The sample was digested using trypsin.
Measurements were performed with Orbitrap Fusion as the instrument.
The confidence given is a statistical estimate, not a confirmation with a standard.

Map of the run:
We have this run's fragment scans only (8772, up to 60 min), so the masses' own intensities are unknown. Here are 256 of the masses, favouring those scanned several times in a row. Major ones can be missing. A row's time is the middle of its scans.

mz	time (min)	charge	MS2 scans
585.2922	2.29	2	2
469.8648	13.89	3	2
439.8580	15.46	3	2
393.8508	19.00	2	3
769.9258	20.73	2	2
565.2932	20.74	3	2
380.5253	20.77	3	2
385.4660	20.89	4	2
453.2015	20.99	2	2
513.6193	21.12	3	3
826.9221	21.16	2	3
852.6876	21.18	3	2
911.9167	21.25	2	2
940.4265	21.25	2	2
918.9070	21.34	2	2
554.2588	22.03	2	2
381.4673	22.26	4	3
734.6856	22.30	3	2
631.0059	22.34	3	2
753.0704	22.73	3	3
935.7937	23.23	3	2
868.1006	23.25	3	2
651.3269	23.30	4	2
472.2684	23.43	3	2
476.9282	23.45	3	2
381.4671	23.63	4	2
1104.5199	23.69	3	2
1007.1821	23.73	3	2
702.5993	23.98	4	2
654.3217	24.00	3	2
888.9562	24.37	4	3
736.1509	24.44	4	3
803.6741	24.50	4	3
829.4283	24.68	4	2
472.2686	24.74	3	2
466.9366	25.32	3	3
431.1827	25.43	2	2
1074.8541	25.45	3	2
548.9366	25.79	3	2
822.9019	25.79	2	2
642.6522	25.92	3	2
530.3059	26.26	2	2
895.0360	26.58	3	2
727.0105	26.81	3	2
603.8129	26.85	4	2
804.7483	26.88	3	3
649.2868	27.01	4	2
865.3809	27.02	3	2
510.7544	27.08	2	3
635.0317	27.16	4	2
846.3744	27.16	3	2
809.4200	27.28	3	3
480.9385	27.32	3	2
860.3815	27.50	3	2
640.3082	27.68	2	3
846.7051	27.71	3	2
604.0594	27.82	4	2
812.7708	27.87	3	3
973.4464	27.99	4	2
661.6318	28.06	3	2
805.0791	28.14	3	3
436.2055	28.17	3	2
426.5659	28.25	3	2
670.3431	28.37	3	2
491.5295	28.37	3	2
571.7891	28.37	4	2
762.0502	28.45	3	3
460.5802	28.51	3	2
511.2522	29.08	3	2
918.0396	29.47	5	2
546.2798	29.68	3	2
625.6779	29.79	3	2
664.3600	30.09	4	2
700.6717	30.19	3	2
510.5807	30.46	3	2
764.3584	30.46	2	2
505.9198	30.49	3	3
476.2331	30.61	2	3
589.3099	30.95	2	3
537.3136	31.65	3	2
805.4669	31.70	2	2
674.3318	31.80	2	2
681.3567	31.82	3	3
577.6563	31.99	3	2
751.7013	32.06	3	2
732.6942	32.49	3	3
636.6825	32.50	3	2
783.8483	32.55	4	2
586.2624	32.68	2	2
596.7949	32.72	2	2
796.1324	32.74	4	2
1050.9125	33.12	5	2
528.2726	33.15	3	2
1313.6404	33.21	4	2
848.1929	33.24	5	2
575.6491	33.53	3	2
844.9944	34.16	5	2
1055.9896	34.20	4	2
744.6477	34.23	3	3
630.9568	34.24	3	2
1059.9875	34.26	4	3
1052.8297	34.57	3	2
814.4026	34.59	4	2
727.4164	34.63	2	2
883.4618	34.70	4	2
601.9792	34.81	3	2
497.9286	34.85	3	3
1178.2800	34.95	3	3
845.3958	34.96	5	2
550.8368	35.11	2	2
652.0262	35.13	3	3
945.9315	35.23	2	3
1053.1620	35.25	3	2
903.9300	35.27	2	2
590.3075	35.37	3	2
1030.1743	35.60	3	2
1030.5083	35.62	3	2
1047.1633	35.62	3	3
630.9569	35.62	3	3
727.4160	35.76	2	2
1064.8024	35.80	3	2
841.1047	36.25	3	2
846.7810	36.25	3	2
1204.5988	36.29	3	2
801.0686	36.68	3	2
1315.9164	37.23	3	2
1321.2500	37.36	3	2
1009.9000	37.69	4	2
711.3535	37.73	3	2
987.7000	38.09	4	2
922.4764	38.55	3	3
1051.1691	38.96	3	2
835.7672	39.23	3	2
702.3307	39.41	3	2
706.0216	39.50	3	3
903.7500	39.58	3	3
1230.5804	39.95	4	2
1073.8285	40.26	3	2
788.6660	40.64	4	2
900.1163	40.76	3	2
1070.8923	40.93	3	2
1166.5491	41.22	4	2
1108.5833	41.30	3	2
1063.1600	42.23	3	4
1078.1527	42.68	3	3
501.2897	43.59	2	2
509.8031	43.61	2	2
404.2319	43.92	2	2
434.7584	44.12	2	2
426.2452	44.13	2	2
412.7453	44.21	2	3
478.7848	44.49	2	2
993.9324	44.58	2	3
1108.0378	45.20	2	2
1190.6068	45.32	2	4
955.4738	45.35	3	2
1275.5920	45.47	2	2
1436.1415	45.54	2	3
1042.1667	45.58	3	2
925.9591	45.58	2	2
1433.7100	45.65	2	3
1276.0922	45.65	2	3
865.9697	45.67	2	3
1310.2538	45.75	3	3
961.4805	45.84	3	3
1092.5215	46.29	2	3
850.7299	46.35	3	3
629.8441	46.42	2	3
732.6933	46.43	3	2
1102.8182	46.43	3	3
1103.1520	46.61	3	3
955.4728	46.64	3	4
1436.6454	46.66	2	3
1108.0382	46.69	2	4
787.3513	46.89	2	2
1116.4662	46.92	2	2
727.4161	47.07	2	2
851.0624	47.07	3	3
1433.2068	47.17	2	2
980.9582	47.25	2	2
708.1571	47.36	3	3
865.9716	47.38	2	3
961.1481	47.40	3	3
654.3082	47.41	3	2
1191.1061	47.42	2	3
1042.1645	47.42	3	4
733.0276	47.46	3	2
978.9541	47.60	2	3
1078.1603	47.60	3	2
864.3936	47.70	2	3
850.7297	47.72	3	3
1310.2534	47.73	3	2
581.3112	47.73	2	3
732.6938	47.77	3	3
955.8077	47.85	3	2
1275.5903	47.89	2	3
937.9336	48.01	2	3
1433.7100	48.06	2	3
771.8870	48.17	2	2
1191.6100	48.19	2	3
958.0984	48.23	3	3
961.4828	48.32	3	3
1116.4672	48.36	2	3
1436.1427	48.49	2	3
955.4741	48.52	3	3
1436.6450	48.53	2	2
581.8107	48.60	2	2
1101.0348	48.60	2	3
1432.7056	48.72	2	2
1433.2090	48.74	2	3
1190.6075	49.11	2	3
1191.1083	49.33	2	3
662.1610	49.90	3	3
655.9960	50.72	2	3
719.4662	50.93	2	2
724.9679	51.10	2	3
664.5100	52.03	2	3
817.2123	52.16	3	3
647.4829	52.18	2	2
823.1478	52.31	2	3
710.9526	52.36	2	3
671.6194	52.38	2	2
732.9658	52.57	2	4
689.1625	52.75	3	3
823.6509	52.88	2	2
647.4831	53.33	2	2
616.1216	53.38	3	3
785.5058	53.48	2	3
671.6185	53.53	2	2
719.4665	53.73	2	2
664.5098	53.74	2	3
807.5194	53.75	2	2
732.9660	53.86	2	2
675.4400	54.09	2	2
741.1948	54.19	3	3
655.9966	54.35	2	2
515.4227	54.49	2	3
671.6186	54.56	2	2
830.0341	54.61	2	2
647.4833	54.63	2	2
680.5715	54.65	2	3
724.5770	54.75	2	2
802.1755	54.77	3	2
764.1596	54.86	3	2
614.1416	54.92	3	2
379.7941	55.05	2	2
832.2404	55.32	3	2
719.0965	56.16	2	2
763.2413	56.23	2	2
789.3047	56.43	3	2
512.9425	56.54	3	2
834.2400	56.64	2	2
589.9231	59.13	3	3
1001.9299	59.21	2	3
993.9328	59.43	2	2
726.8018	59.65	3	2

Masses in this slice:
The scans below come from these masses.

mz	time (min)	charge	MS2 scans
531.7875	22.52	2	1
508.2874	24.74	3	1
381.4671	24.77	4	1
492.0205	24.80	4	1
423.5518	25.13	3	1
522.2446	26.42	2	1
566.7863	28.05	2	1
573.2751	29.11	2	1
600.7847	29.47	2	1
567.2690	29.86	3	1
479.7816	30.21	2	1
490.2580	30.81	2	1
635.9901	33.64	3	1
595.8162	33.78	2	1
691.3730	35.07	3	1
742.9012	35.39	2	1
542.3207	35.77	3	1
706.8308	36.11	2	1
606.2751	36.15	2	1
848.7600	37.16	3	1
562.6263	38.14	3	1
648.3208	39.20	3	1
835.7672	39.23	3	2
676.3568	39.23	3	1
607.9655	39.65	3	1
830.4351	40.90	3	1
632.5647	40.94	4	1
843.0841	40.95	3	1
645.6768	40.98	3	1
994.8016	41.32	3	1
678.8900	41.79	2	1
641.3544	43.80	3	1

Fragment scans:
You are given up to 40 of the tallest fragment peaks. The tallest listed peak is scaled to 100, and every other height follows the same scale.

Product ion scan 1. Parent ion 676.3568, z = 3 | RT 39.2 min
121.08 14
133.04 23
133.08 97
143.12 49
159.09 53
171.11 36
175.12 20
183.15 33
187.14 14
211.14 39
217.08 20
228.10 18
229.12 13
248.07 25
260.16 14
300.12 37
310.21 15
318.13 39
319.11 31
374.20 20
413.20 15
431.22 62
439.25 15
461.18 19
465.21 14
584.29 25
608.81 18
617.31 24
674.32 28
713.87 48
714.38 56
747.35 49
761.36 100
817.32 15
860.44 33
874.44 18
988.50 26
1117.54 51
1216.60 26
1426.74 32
Peak annotations: 175.12 [y1], 584.29 [y5], 747.35 [y6], 860.44 [y7], 988.50 [y8], 1117.54 [y9], 1216.60 [y10], 608.81 [y10²⁺], 1426.74 [y12], 713.87 [y12²⁺], 171.11 [b2], 143.12 [a2], 300.12 [int(SET-H2O)], 310.21 [int(PLV)], 318.13 [int(SET)], 439.25 [int(PLVE)], 714.38 [y12²⁺+i]
Rank 1: VASETLPLVEQLYNSHAR 0.99

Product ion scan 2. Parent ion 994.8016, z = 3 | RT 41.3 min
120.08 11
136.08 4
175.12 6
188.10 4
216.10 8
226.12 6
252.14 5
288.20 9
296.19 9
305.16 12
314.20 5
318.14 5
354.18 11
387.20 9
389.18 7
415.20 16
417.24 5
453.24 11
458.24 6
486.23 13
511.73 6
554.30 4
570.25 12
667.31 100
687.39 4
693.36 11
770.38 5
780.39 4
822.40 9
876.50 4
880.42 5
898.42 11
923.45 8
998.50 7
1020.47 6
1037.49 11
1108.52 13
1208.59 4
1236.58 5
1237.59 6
Peak annotations: 175.12 [y1], 288.20 [y2], 417.24 [y3], 693.36 [y5], 822.40 [y6], 923.45 [y7], 1037.49 [y8], 1108.52 [y9], 1236.58 [y10], 458.24 [b4], 1020.47 [y8-NH3], 226.12 [b2-NH3], 554.30 [b5-NH3], 120.08 [Imm-F], 136.08 [Imm-Y], 1237.59 [y10+i]
Rank 1: NKNTLKFDNDYDFEQANTEFEELR via the M+2 peak 0.85; else something unlisted 0.15

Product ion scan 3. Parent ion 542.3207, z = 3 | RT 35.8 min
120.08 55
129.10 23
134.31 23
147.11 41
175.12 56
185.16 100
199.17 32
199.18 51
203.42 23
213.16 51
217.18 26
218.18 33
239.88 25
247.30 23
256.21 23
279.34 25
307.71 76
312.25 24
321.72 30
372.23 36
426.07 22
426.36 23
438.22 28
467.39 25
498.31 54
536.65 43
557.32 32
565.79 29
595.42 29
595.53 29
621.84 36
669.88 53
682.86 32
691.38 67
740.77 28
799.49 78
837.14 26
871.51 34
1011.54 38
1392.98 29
Peak annotations: 175.12 [y1], 307.71 [y5²⁺], 372.23 [y6²⁺], 557.32 [y9²⁺], 621.84 [y10²⁺], 1011.54 [b8], 498.31 [y4-NH3], 691.38 [y11-NH3²⁺], 199.18 [a2], 536.65 [precursor-NH3³⁺]
Rank 1: LIRELQEEVARLR 0.90

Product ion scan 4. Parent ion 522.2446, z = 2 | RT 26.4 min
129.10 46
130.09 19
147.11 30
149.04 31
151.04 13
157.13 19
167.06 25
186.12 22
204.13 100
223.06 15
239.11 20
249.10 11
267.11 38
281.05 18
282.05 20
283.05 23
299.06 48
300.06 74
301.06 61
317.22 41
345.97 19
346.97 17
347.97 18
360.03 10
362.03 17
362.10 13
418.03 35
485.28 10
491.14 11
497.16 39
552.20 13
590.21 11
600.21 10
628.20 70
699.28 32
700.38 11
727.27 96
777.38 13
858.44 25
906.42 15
Peak annotations: 147.11 [y1], 204.13 [y2], 317.22 [y3], 777.38 [y7], 906.42 [y8], 267.11 [b2], 497.16 [b4], 628.20 [b5], 727.27 [b6], 129.10 [y1-H2O], 130.09 [y1-NH3], 186.12 [y2-H2O], 249.10 [b2-H2O], 239.11 [a2], 600.21 [a5], 699.28 [a6], 362.10 [int(DDM)], 491.14 [int(EDDM)]
Rank 1: HEDDMVIGK 0.99

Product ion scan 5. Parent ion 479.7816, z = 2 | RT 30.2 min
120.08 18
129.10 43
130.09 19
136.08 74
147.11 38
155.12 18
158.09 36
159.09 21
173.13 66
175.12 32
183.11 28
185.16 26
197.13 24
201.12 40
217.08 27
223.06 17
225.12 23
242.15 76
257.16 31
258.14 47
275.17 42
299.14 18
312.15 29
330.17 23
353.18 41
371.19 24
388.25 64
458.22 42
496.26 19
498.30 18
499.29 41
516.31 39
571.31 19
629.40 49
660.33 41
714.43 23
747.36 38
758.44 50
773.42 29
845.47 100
Peak annotations: 147.11 [y1], 275.17 [y2], 388.25 [y3], 516.31 [y4], 629.40 [y5], 758.44 [y6], 845.47 [y7], 201.12 [b2], 330.17 [b3], 571.31 [b5], 129.10 [y1-H2O], 130.09 [y1-NH3], 257.16 [y2-H2O], 258.14 [y2-NH3], 498.30 [y4-H2O], 499.29 [y4-NH3], 183.11 [b2-H2O], 312.15 [b3-H2O], 173.13 [a2], 217.08 [int(SE)], 242.15 [int(IQ)], 353.18 [int(EIQ-H2O)], 371.19 [int(EIQ)], 458.22 [int(SEIQ)]
Rank 1: LSEIQLQK 0.99

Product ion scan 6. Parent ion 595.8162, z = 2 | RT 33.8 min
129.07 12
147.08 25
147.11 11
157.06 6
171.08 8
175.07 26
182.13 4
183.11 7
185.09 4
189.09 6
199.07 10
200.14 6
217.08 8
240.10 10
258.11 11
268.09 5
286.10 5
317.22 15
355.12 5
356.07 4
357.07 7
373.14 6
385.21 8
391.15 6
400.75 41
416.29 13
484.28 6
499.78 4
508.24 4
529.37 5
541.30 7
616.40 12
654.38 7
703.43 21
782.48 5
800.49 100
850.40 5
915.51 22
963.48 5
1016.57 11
Peak annotations: 147.11 [y1], 317.22 [y3], 416.29 [y4], 529.37 [y5], 616.40 [y6], 703.43 [y7], 800.49 [y8], 400.75 [y8²⁺], 915.51 [y9], 1016.57 [y10], 175.07 [b2], 391.15 [b4], 782.48 [y8-H2O], 499.78 [y10-H2O²⁺], 157.06 [b2-H2O], 258.11 [b3-H2O], 373.14 [b4-H2O], 147.08 [a2], 171.08 [int(ST-H2O)], 185.09 [int(PS)], 189.09 [int(ST)], 199.07 [int(TD-H2O)], 217.08 [int(TD)], 385.21 [int(PSSL)], 484.28 [int(PSSLV)], 541.30 [int(PSSLVG)]
Rank 1: SSTDPSSLVGIK 0.99

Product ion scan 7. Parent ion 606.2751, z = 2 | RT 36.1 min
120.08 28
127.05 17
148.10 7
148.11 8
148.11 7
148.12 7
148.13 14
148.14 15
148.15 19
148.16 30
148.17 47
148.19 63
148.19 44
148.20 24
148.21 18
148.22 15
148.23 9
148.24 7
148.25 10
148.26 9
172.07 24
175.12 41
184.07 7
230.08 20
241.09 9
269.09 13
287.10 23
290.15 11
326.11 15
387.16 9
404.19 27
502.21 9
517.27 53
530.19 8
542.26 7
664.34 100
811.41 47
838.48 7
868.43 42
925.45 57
Peak annotations: 175.12 [y1], 290.15 [y2], 404.19 [y3], 517.27 [y4], 664.34 [y5], 811.41 [y6], 868.43 [y7], 925.45 [y8], 172.07 [b3], 287.10 [b4], 387.16 [y3-NH3], 269.09 [b4-H2O], 326.11 [b5-H2O], 530.19 [b7-H2O], 230.08 [int(ND)], 120.08 [Imm-F]
Rank 1: GGGDGGFFLNDR 0.99

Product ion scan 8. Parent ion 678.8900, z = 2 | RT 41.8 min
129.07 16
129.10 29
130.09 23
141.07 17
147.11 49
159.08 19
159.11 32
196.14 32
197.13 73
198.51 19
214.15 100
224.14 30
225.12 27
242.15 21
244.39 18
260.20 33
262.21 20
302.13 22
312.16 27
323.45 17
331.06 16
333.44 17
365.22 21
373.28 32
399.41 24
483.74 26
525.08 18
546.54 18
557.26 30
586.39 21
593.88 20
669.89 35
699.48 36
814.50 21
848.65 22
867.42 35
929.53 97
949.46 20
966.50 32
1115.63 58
Peak annotations: 147.11 [y1], 260.20 [y2], 373.28 [y3], 586.39 [y5], 699.48 [y6], 814.50 [y7], 929.53 [y8], 1115.63 [y10], 242.15 [b2], 129.10 [y1-H2O], 130.09 [y1-NH3], 224.14 [b2-H2O], 225.12 [b2-NH3], 312.16 [b3-NH3], 867.42 [b8-H2O], 966.50 [b9-H2O], 214.15 [a2], 669.89 [precursor-H2O²⁺], 302.13 [int(SVD)]
Rank 1: QLSVDDLNVLIK 0.99

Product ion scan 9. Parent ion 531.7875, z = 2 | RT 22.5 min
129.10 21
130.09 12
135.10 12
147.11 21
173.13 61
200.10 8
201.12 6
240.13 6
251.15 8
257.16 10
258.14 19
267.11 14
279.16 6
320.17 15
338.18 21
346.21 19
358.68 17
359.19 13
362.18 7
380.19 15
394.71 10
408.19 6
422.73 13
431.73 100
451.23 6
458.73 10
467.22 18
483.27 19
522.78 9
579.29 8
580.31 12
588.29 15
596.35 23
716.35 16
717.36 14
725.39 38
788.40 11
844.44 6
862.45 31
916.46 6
Peak annotations: 147.11 [y1], 346.21 [y3], 483.27 [y4], 596.35 [y5], 725.39 [y6], 862.45 [y7], 431.73 [y7²⁺], 201.12 [b2], 338.18 [b3], 467.22 [b4], 580.31 [b5], 717.36 [b6], 359.19 [b6²⁺], 788.40 [b7], 394.71 [b7²⁺], 916.46 [b8], 458.73 [b8²⁺], 129.10 [y1-H2O], 130.09 [y1-NH3], 257.16 [y2-H2O], 258.14 [y2-NH3], 844.44 [y7-H2O], 422.73 [y7-H2O²⁺], 320.17 [b3-H2O], 173.13 [a2], 522.78 [precursor-H2O²⁺], 200.10 [int(AQ)], 251.15 [int(LH)], 267.11 [int(HE)], 362.18 [int(LHE-H2O)], 380.19 [int(LHE)], 451.23 [int(ELHA)]
Rank 1: SLHELHAQK 0.99

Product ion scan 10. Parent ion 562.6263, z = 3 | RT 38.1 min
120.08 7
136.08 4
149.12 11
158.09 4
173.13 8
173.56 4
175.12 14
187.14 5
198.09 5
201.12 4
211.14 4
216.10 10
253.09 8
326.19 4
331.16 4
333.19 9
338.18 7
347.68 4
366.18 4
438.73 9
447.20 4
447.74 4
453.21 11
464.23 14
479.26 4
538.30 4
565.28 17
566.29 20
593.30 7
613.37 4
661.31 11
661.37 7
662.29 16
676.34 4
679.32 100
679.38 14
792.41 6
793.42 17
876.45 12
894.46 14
Peak annotations: 175.12 [y1], 333.19 [y3], 464.23 [y4], 565.28 [y5], 679.32 [y6], 792.41 [y7], 201.12 [b2], 338.18 [b3], 453.21 [b4], 566.29 [b5], 679.38 [b6], 793.42 [b7], 894.46 [b8], 447.74 [b8²⁺], 158.09 [y1-NH3], 447.20 [y4-NH3], 661.31 [y6-H2O], 662.29 [y6-NH3], 331.16 [y6-H2O²⁺], 661.37 [b6-H2O], 876.45 [b8-H2O], 438.73 [b8-H2O²⁺], 173.13 [a2], 538.30 [a5], 198.09 [int(NT-H2O)], 216.10 [int(NT)], 253.09 [int(HD)], 366.18 [int(HDL)], 479.26 [int(HDLL)]
Rank 1: TVHDLLNTINTMSAR 0.99

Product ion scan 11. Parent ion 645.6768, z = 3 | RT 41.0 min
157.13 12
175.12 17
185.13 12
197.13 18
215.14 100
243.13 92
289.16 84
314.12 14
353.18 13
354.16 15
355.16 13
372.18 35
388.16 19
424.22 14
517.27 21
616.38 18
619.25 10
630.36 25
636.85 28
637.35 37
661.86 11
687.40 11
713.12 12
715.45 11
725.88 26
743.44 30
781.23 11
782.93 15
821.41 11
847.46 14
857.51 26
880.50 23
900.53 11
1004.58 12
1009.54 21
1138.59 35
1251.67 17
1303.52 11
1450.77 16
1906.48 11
Peak annotations: 175.12 [y1], 289.16 [y2], 517.27 [y4], 630.36 [y5], 743.44 [y6], 880.50 [y7], 1009.54 [y8], 1138.59 [y9], 1251.67 [y10], 661.86 [y11²⁺], 1450.77 [y13], 725.88 [y13²⁺], 243.13 [b2], 372.18 [b3], 354.16 [b3-H2O], 215.14 [a2], 157.13 [int(AL-CO)], 185.13 [int(AL)]
Rank 1: LEELGAALEEHLILDNR 0.99

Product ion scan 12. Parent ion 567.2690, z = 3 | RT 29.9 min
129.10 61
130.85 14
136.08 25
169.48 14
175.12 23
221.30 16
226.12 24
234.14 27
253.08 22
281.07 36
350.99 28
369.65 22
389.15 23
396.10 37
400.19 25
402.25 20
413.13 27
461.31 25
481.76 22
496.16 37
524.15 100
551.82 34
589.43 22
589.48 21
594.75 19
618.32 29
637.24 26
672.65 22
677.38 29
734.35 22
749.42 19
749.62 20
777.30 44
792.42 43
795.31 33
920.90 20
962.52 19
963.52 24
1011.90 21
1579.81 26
Peak annotations: 234.14 [y2], 461.31 [y4], 677.38 [y6], 792.42 [y7], 962.52 [y9], 481.76 [y9²⁺], 281.07 [b2], 396.10 [b3], 524.15 [b4], 637.24 [b5], 369.65 [b6²⁺], 795.31 [b7], 129.10 [y1-H2O], 777.30 [b7-H2O], 389.15 [b7-H2O²⁺], 253.08 [a2], 496.16 [a4]
Rank 1: C[+39.9949]HDQLTGLDSEKVSK 0.75; else something unlisted 0.25

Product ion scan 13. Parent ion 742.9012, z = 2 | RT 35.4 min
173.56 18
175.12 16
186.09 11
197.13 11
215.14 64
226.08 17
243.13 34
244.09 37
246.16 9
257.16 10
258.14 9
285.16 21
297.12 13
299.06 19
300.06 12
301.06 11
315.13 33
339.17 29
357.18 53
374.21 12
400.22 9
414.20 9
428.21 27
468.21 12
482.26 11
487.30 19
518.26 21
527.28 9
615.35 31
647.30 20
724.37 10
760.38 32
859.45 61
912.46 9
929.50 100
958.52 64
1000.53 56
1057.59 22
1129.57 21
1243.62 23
Peak annotations: 518.26 [y4], 647.30 [y5], 760.38 [y6], 859.45 [y7], 958.52 [y8], 1057.59 [y9], 243.13 [b2], 357.18 [b3], 428.21 [b4], 527.28 [b5], 257.16 [y2-H2O], 258.14 [y2-NH3], 339.17 [b3-H2O], 215.14 [a2], 400.22 [a4], 186.09 [int(NA)], 226.08 [int(EN-H2O)], 244.09 [int(EN)], 285.16 [int(NAV)], 297.12 [int(ENA-H2O)], 315.13 [int(ENA)], 414.20 [int(ENAV)]
Rank 1: LENAVVVLENEQK 0.99
Likely also present: EINEAWQQLQAR, 2+, precursor 743.38. Ions: 175.12 [y1], 246.16 [y2], 374.21 [y3], 487.30 [y4], 615.35 [y5], 929.50 [y7], 1000.53 [y8], 1129.57 [y9], 1243.62 [y10]

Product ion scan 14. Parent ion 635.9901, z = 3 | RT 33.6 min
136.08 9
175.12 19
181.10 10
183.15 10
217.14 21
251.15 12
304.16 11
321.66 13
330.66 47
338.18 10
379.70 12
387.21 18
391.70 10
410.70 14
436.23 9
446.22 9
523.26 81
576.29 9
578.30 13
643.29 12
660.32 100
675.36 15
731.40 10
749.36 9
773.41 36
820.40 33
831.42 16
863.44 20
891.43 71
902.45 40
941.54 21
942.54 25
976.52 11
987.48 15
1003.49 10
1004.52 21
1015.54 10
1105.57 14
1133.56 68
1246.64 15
Peak annotations: 175.12 [y1], 436.23 [y3], 523.26 [y4], 660.32 [y5], 330.66 [y5²⁺], 773.41 [y6], 387.21 [y6²⁺], 902.45 [y7], 1015.54 [y8], 749.36 [b6], 820.40 [b7], 410.70 [b7²⁺], 891.43 [b8], 446.22 [b8²⁺], 1004.52 [b9], 1133.56 [b10], 1246.64 [b11], 643.29 [y5-NH3], 321.66 [y5-H2O²⁺], 863.44 [y15-NH3²⁺], 987.48 [b9-NH3], 976.52 [a9], 1105.57 [a10], 251.15 [int(IH)], 338.18 [int(IHS)], 136.08 [Imm-Y]
Rank 1: YRDNLSAALEIHSFNR 0.99

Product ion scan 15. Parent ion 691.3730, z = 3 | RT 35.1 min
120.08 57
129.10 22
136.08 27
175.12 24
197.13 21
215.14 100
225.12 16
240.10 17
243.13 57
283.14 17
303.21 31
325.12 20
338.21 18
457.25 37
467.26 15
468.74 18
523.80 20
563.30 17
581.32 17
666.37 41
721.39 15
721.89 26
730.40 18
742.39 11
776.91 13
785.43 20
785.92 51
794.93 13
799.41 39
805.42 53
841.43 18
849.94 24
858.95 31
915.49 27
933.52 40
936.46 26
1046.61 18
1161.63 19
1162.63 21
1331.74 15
Peak annotations: 175.12 [y1], 303.21 [y2], 563.30 [y4], 805.42 [y6], 933.52 [y7], 467.26 [y7²⁺], 1046.61 [y8], 523.80 [y8²⁺], 1161.63 [y9], 581.32 [y9²⁺], 1331.74 [y11], 666.37 [y11²⁺], 730.40 [y12²⁺], 858.95 [y14²⁺], 915.49 [y15²⁺], 243.13 [b2], 721.39 [y12-H2O²⁺], 721.89 [y12-NH3²⁺], 785.43 [y13-H2O²⁺], 785.92 [y13-NH3²⁺], 849.94 [y14-H2O²⁺], 225.12 [b2-H2O], 338.21 [b3-H2O], 215.14 [a2], 1162.63 [y9+i]
Rank 1: ELLEQQGIDIKLEMEKR 0.99

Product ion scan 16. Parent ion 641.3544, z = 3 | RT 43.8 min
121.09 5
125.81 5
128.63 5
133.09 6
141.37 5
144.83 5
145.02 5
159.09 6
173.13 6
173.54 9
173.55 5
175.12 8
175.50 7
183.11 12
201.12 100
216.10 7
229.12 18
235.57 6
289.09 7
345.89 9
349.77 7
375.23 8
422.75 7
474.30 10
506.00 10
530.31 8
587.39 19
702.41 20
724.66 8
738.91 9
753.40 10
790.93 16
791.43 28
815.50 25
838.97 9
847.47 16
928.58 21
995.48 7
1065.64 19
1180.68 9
Peak annotations: 175.12 [y1], 375.23 [y3], 474.30 [y4], 587.39 [y5], 702.41 [y6], 815.50 [y7], 928.58 [y8], 1065.64 [y9], 790.93 [y13²⁺], 847.47 [y14²⁺], 229.12 [b2], 201.12 [a2], 216.10 [int(SQ)], 159.09 [Imm-W], 791.43 [y13²⁺+i]
Rank 1: DILSQWNHLLDLVSLR 0.99

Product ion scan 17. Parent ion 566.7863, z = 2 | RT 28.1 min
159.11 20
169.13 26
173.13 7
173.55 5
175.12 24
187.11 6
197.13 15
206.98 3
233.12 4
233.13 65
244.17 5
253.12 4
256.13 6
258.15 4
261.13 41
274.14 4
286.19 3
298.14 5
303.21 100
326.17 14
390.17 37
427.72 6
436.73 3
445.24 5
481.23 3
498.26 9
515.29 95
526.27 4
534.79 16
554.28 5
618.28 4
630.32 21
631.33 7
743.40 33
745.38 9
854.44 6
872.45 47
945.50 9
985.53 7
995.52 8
Peak annotations: 175.12 [y1], 303.21 [y2], 515.29 [y4], 258.15 [y4²⁺], 630.32 [y5], 743.40 [y6], 872.45 [y7], 436.73 [y7²⁺], 985.53 [y8], 261.13 [b2], 390.17 [b3], 618.28 [b5], 286.19 [y2-NH3], 498.26 [y4-NH3], 854.44 [y7-H2O], 427.72 [y7-H2O²⁺], 197.13 [b2-CH4SO], 326.17 [b3-CH4SO], 554.28 [b5-CH4SO], 233.13 [a2], 534.79 [precursor-CH4SO²⁺]
Rank 1: M[+15.9949]LELDPDKR 0.99

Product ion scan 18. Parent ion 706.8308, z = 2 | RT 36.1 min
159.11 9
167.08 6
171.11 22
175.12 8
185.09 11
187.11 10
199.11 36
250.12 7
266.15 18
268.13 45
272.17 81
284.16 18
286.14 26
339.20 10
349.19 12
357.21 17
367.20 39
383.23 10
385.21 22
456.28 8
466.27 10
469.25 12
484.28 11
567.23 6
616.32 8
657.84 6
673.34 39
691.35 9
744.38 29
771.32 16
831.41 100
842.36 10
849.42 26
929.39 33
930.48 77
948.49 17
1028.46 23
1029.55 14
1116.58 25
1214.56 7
Peak annotations: nothing assigned
Rank 1: none found

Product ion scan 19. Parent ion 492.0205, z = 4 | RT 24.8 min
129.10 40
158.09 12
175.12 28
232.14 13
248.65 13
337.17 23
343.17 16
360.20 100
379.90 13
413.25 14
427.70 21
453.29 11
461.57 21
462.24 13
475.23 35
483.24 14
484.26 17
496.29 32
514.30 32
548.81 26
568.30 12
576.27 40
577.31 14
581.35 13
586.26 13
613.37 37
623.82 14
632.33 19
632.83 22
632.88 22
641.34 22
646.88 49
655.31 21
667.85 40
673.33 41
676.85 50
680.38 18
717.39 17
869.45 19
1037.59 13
Peak annotations: 175.12 [y1], 232.14 [y2], 360.20 [y3], 475.23 [y4], 576.27 [y5], 673.33 [y6], 337.17 [y6²⁺], 869.45 [y8], 577.31 [y10²⁺], 641.34 [y11²⁺], 676.85 [y12²⁺], 413.25 [b4], 514.30 [b5], 613.37 [b6], 548.81 [b10²⁺], 646.88 [b12²⁺], 158.09 [y1-NH3], 343.17 [y3-NH3], 655.31 [y6-H2O], 568.30 [y10-H2O²⁺], 632.33 [y11-H2O²⁺], 632.83 [y11-NH3²⁺], 667.85 [y12-H2O²⁺], 717.39 [y13-H2O²⁺], 496.29 [b5-H2O], 248.65 [b5-H2O²⁺], 484.26 [int(AQQR)]
Rank 1: KVNATVAQQRPVPTDQGR 0.99

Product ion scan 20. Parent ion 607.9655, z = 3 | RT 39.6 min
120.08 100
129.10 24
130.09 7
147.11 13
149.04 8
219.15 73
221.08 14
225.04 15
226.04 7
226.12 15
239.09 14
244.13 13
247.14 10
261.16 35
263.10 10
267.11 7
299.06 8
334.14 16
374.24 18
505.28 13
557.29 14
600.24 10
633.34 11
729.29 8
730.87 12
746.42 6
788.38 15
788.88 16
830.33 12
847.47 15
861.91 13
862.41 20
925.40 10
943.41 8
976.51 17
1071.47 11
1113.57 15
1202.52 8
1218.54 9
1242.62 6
Peak annotations: 147.11 [y1], 261.16 [y2], 374.24 [y3], 505.28 [y4], 633.34 [y5], 746.42 [y6], 847.47 [y7], 976.51 [y8], 1113.57 [y9], 557.29 [y9²⁺], 1242.62 [y10], 730.87 [y12²⁺], 788.38 [y13²⁺], 861.91 [y14²⁺], 247.14 [b2], 129.10 [y1-H2O], 130.09 [y1-NH3], 244.13 [y2-NH3], 219.15 [a2], 263.10 [int(FD)], 267.11 [int(EH)], 334.14 [int(FDA)], 120.08 [Imm-F], 788.88 [y13²⁺+i], 862.41 [y14²⁺+i]
Rank 1: VFDAFEHETIQMLNK 0.99

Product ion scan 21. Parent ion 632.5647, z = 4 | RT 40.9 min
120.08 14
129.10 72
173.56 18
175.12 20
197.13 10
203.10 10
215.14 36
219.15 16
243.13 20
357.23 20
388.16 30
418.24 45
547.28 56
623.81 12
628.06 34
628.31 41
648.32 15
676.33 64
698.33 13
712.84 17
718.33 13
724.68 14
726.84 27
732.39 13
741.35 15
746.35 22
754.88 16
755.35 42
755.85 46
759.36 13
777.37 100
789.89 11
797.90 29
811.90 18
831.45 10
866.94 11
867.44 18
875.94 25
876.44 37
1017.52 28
Peak annotations: 175.12 [y1], 418.24 [y4], 547.28 [y5], 676.33 [y6], 777.37 [y7], 724.68 [y21³⁺], 243.13 [b2], 875.94 [b17²⁺], 759.36 [y7-H2O], 866.94 [b17-H2O²⁺], 215.14 [a2], 628.06 [precursor-H2O⁴⁺], 628.31 [precursor-NH3⁴⁺], 867.44 [b17-H2O²⁺+i], 876.44 [b17²⁺+i]
Rank 1: ELLMAQGLSASALEGLKTEEGSVR + a calcium ion in place of two protons (+37.947 Da) (site open) 0.40; else something unlisted 0.60

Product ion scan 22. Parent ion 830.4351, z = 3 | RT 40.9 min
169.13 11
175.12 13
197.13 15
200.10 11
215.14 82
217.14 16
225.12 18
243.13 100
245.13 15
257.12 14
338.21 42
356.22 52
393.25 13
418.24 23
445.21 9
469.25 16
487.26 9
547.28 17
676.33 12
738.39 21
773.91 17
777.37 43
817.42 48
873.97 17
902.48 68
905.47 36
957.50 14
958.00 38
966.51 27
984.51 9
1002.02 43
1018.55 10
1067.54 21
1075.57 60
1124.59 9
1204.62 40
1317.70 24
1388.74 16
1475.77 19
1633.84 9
Peak annotations: 175.12 [y1], 418.24 [y4], 547.28 [y5], 676.33 [y6], 777.37 [y7], 905.47 [y8], 1018.55 [y9], 1075.57 [y10], 1204.62 [y11], 1317.70 [y12], 1388.74 [y13], 1475.77 [y14], 738.39 [y14²⁺], 773.91 [y15²⁺], 1633.84 [y16], 817.42 [y16²⁺], 873.97 [y17²⁺], 902.48 [y18²⁺], 966.51 [y19²⁺], 1002.02 [y20²⁺], 1067.54 [y21²⁺], 243.13 [b2], 356.22 [b3], 487.26 [b4], 957.50 [y19-H2O²⁺], 958.00 [y19-NH3²⁺], 225.12 [b2-H2O], 338.21 [b3-H2O], 469.25 [b4-H2O], 215.14 [a2], 200.10 [int(AQ)], 217.14 [int(LM-CO)], 245.13 [int(LM)], 257.12 [int(AQG)]
Rank 1: ELLMAQGLSASALEGLKTEEGSVR 0.99

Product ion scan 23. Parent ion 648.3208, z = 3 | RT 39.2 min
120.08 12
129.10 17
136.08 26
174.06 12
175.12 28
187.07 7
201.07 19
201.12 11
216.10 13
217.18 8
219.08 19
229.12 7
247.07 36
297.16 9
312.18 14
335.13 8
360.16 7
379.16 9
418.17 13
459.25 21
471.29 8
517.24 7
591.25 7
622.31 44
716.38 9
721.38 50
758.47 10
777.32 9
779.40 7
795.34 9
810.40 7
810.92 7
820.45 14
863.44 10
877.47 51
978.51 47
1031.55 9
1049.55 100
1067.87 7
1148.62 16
Peak annotations: 175.12 [y1], 312.18 [y2], 459.25 [y3], 622.31 [y4], 721.38 [y5], 820.45 [y6], 877.47 [y7], 978.51 [y8], 1049.55 [y9], 1148.62 [y10], 247.07 [b2], 360.16 [b3], 795.34 [b7], 1031.55 [y9-H2O], 777.32 [b7-H2O], 219.08 [a2], 201.12 [int(TV)], 216.10 [int(NT)], 229.12 [int(DL)], 335.13 [int(GYN)], 379.16 [int(YNT)], 120.08 [Imm-F], 136.08 [Imm-Y]
Rank 1: MDLGYNTVATGVVYFHR 0.99

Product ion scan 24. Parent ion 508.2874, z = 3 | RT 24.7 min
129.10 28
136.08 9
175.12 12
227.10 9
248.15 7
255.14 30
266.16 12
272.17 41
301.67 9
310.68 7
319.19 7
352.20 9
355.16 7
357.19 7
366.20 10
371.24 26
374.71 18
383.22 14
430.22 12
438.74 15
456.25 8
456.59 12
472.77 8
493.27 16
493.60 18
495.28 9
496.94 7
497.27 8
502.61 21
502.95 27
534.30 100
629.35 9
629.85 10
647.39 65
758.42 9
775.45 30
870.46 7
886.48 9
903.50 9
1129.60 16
Peak annotations: 175.12 [y1], 272.17 [y2], 371.24 [y3], 534.30 [y4], 647.39 [y5], 775.45 [y6], 903.50 [y7], 1129.60 [y9], 629.35 [y10²⁺], 266.16 [b2], 310.68 [b5²⁺], 374.71 [b6²⁺], 438.74 [b7²⁺], 495.28 [b8²⁺], 255.14 [y2-NH3], 758.42 [y6-NH3], 886.48 [y7-NH3], 248.15 [b2-H2O], 301.67 [b5-H2O²⁺], 366.20 [b6-NH3²⁺], 430.22 [b7-NH3²⁺], 502.61 [precursor-NH3³⁺], 227.10 [int(PE)], 355.16 [int(PEQ)], 136.08 [Imm-Y], 502.95 [precursor-NH3³⁺+i], 629.85 [y10²⁺+i]
Rank 1: HKKPEQQLYVPR 0.99

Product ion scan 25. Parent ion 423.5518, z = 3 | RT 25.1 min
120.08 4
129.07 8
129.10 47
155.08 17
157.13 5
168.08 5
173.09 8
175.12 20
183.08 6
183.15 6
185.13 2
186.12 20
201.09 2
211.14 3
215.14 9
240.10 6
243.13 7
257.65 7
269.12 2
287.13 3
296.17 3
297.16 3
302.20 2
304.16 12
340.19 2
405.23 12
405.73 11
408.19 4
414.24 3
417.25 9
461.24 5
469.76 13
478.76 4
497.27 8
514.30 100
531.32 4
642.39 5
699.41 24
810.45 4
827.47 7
Peak annotations: nothing assigned
Rank 1: none found
Part of the spectrum fits: EALEQGKPIER, 3+, precursor 423.90. Ions: 175.12 [y1], 201.09 [b2], 304.16 [y2], 417.25 [y3], 514.30 [y4], 642.39 [y5], 699.41 [y6], 827.47 [y7]

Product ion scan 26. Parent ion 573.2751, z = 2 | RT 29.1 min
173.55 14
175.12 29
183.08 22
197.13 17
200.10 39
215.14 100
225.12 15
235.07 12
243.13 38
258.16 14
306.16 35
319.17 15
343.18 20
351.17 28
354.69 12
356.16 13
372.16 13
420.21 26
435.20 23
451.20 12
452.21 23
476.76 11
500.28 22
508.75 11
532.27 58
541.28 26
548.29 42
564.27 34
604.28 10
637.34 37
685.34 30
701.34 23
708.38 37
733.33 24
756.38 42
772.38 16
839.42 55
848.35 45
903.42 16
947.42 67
Peak annotations: 175.12 [y1], 306.16 [y2], 435.20 [y3], 548.29 [y4], 685.34 [y5], 343.18 [y5²⁺], 756.38 [y6], 903.42 [y7], 452.21 [y7²⁺], 508.75 [y8²⁺], 243.13 [b2], 839.42 [y7-CH4SO], 420.21 [y7-CH4SO²⁺], 476.76 [y8-CH4SO²⁺], 225.12 [b2-H2O], 372.16 [b3-H2O], 215.14 [a2], 541.28 [precursor-CH4SO²⁺], 564.27 [precursor-H2O²⁺]
Rank 1: ELM[+15.9949]AHLEMR 0.99

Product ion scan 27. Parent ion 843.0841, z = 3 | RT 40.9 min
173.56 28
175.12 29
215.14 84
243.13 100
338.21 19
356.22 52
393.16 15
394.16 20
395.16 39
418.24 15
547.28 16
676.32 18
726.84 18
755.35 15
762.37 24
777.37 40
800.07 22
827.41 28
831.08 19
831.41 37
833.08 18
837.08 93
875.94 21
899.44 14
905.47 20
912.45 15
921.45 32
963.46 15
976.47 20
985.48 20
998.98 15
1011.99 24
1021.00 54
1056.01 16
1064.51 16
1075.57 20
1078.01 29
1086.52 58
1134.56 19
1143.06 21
Relative to scan 22, this peptide measures about 37.95 Da heavier. The peaks in common include that scan's b3, y1, y4, y5, y6, y7, y8 and y10. Moved by the same mass, divided by the ion's charge: scan 22's y18²⁺ to 921.45, y19²⁺ to 985.48, y20²⁺ to 1021.00, y21²⁺ to 1086.52.
Peak annotations: 175.12 [y1], 418.24 [y4], 547.28 [y5], 676.32 [y6], 777.37 [y7], 905.47 [y8], 1075.57 [y10], 921.45 [y18²⁺], 985.48 [y19²⁺], 1021.00 [y20²⁺], 1086.52 [y21²⁺], 1143.06 [y22²⁺], 762.37 [y22³⁺], 800.07 [y23³⁺], 243.13 [b2], 356.22 [b3], 875.94 [b17²⁺], 912.45 [y18-H2O²⁺], 976.47 [y19-H2O²⁺], 1011.99 [y20-H2O²⁺], 1078.01 [y21-NH3²⁺], 1134.56 [y22-NH3²⁺], 338.21 [b3-H2O], 215.14 [a2], 837.08 [precursor-H2O³⁺]
Rank 1: ELLMAQGLSASALEGLKTEEGSVR, carrying a calcium ion in place of two protons (+37.947 Da) at an undetermined site 0.90

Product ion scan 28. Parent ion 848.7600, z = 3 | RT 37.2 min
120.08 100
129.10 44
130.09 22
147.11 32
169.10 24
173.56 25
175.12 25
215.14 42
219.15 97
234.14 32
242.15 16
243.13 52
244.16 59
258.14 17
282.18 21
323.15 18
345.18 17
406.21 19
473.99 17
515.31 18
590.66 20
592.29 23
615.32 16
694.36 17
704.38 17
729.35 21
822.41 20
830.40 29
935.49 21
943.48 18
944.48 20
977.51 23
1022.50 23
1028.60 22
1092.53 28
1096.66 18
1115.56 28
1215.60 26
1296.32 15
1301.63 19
Peak annotations: 147.11 [y1], 406.21 [y3], 592.29 [y4], 729.35 [y5], 830.40 [y6], 943.48 [y7], 1115.56 [y9], 243.13 [b2], 694.36 [b7], 822.41 [b8], 935.49 [b9], 129.10 [y1-H2O], 130.09 [y1-NH3], 258.14 [y2-NH3], 215.14 [a2], 242.15 [int(QI)], 323.15 [int(GHQ)], 120.08 [Imm-F], 944.48 [y7+i]
Rank 1: LESAVGHQIFGNSSATLTHWMQK via the M+2 peak 0.95

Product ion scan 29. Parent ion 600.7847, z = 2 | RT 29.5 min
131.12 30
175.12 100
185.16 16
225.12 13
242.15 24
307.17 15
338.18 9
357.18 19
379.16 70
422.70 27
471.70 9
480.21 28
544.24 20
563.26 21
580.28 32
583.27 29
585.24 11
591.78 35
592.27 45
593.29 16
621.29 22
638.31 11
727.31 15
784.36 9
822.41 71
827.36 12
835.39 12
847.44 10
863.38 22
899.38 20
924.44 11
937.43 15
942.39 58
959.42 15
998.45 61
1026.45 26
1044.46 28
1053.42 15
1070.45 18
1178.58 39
Peak annotations: 175.12 [y1], 338.18 [y2], 580.28 [y4], 822.41 [y6], 959.42 [y7], 480.21 [y7²⁺], 544.24 [y8²⁺], 242.15 [b2], 379.16 [b3], 621.29 [b5], 863.38 [b7], 1026.45 [b8], 563.26 [y4-NH3], 942.39 [y7-NH3], 471.70 [y7-NH3²⁺], 1070.45 [y8-NH3], 225.12 [b2-NH3], 593.29 [a5], 835.39 [a7], 998.45 [a8], 591.78 [precursor-H2O²⁺], 592.27 [precursor-NH3²⁺], 357.18 [int(LEN)]
Rank 1: LQDLENQYR with a sodium ion in place of a proton (+21.982 Da); the site is not settled 0.90

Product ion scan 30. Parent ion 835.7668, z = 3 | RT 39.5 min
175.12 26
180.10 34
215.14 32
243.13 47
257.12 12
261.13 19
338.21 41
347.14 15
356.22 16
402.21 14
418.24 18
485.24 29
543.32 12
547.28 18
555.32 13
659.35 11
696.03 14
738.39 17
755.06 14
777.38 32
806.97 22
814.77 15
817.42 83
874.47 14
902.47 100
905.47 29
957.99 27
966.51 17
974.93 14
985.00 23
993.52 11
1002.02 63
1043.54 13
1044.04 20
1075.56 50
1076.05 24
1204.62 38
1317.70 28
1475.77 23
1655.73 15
Compared with scan 22, the neutral mass is about 16.00 Da heavier. The peaks in common include that scan's y11, y12, y14, y14²⁺, y16²⁺, y18²⁺, y19²⁺ and y20²⁺.
Peak annotations: 175.12 [y1], 418.24 [y4], 547.28 [y5], 777.38 [y7], 905.47 [y8], 1075.56 [y10], 1204.62 [y11], 1317.70 [y12], 659.35 [y12²⁺], 1475.77 [y14], 738.39 [y14²⁺], 817.42 [y16²⁺], 902.47 [y18²⁺], 966.51 [y19²⁺], 1002.02 [y20²⁺], 755.06 [y22³⁺], 243.13 [b2], 356.22 [b3], 957.99 [y19-NH3²⁺], 993.52 [y20-NH3²⁺], 338.21 [b3-H2O], 485.24 [b4-H2O], 215.14 [a2], 257.12 [int(AQG)], 261.13 [int(LM[+15.9949])], 347.14 [int(M[+15.9949]AQ)]
Rank 1: ELLM[+15.9949]AQGLSASALEGLKTEEGSVR 0.99

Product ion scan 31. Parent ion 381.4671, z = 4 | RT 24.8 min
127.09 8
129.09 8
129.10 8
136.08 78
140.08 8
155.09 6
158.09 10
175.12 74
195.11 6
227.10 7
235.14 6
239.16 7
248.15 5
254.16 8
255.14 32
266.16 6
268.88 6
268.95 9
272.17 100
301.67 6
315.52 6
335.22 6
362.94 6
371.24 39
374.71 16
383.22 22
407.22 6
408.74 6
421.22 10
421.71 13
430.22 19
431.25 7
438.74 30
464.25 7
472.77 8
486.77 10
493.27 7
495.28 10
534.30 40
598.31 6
The same neutral mass as scan 24, at another charge and at about the same time. Recurring here: scan 24's b2, b6²⁺, b7²⁺, b8²⁺, y1, y2, y3 and y4.
Peak annotations: 175.12 [y1], 272.17 [y2], 371.24 [y3], 534.30 [y4], 266.16 [b2], 374.71 [b6²⁺], 438.74 [b7²⁺], 495.28 [b8²⁺], 158.09 [y1-NH3], 254.16 [y2-H2O], 255.14 [y2-NH3], 248.15 [b2-H2O], 301.67 [b5-H2O²⁺], 430.22 [b7-NH3²⁺], 486.77 [b8-NH3²⁺], 227.10 [int(PE)], 136.08 [Imm-Y]
Rank 1: HKKPEQQLYVPR 0.99

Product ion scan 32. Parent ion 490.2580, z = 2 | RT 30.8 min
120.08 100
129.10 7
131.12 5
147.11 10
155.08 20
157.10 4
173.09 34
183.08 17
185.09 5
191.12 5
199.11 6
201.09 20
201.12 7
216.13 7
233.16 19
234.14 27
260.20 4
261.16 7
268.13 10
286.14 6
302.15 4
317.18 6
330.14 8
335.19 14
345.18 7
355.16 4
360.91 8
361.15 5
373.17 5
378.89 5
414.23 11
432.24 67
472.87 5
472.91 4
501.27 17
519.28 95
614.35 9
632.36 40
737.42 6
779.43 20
Peak annotations: 147.11 [y1], 234.14 [y2], 335.19 [y3], 432.24 [y4], 519.28 [y5], 632.36 [y6], 779.43 [y7], 201.09 [b2], 129.10 [y1-H2O], 216.13 [y2-H2O], 317.18 [y3-H2O], 414.23 [y4-H2O], 501.27 [y5-H2O], 614.35 [y6-H2O], 183.08 [b2-H2O], 330.14 [b3-H2O], 173.09 [a2], 157.10 [int(SP-CO)], 185.09 [int(SP)], 199.11 [int(PT)], 201.12 [int(LS)], 233.16 [int(FL-CO)], 261.16 [int(FL)], 268.13 [int(SPT-H2O)], 286.14 [int(SPT)], 373.17 [int(SPTS)], 120.08 [Imm-F]
Rank 1: EAFLSPTSK 0.99

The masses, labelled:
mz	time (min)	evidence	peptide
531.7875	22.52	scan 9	SLHELHAQK
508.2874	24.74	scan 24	HKKPEQQLYVPR
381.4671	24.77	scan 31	HKKPEQQLYVPR
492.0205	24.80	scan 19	KVNATVAQQRPVPTDQGR
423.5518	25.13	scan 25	unassigned
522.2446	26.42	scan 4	HEDDMVIGK
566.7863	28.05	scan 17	M[+15.9949]LELDPDKR
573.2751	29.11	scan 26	ELM[+15.9949]AHLEMR
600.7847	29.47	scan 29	LQDLENQYR, carrying a sodium ion in place of a proton (+21.982 Da) at an undetermined site
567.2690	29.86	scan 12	C[+39.9949]HDQLTGLDSEKVSK (uncertain)
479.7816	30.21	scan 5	LSEIQLQK
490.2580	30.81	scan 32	EAFLSPTSK
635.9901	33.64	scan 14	YRDNLSAALEIHSFNR
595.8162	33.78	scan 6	SSTDPSSLVGIK
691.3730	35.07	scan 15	ELLEQQGIDIKLEMEKR
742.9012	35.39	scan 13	LENAVVVLENEQK
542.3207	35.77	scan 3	LIRELQEEVARLR
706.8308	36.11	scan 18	unassigned
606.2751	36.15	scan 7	GGGDGGFFLNDR
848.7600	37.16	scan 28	LESAVGHQIFGNSSATLTHWMQK via the M+2 peak
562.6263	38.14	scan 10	TVHDLLNTINTMSAR
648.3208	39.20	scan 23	MDLGYNTVATGVVYFHR
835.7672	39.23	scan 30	ELLM[+15.9949]AQGLSASALEGLKTEEGSVR
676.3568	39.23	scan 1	VASETLPLVEQLYNSHAR
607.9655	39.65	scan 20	VFDAFEHETIQMLNK
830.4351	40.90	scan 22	ELLMAQGLSASALEGLKTEEGSVR
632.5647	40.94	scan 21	ELLMAQGLSASALEGLKTEEGSVR, carrying a calcium ion in place of two protons (+37.947 Da) at an undetermined site (only a guess)
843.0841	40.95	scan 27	ELLMAQGLSASALEGLKTEEGSVR + a calcium ion in place of two protons (+37.947 Da) (site open)
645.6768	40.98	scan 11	LEELGAALEEHLILDNR
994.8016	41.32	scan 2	NKNTLKFDNDYDFEQANTEFEELR via the M+2 peak
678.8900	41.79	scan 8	QLSVDDLNVLIK
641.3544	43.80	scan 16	DILSQWNHLLDLVSLR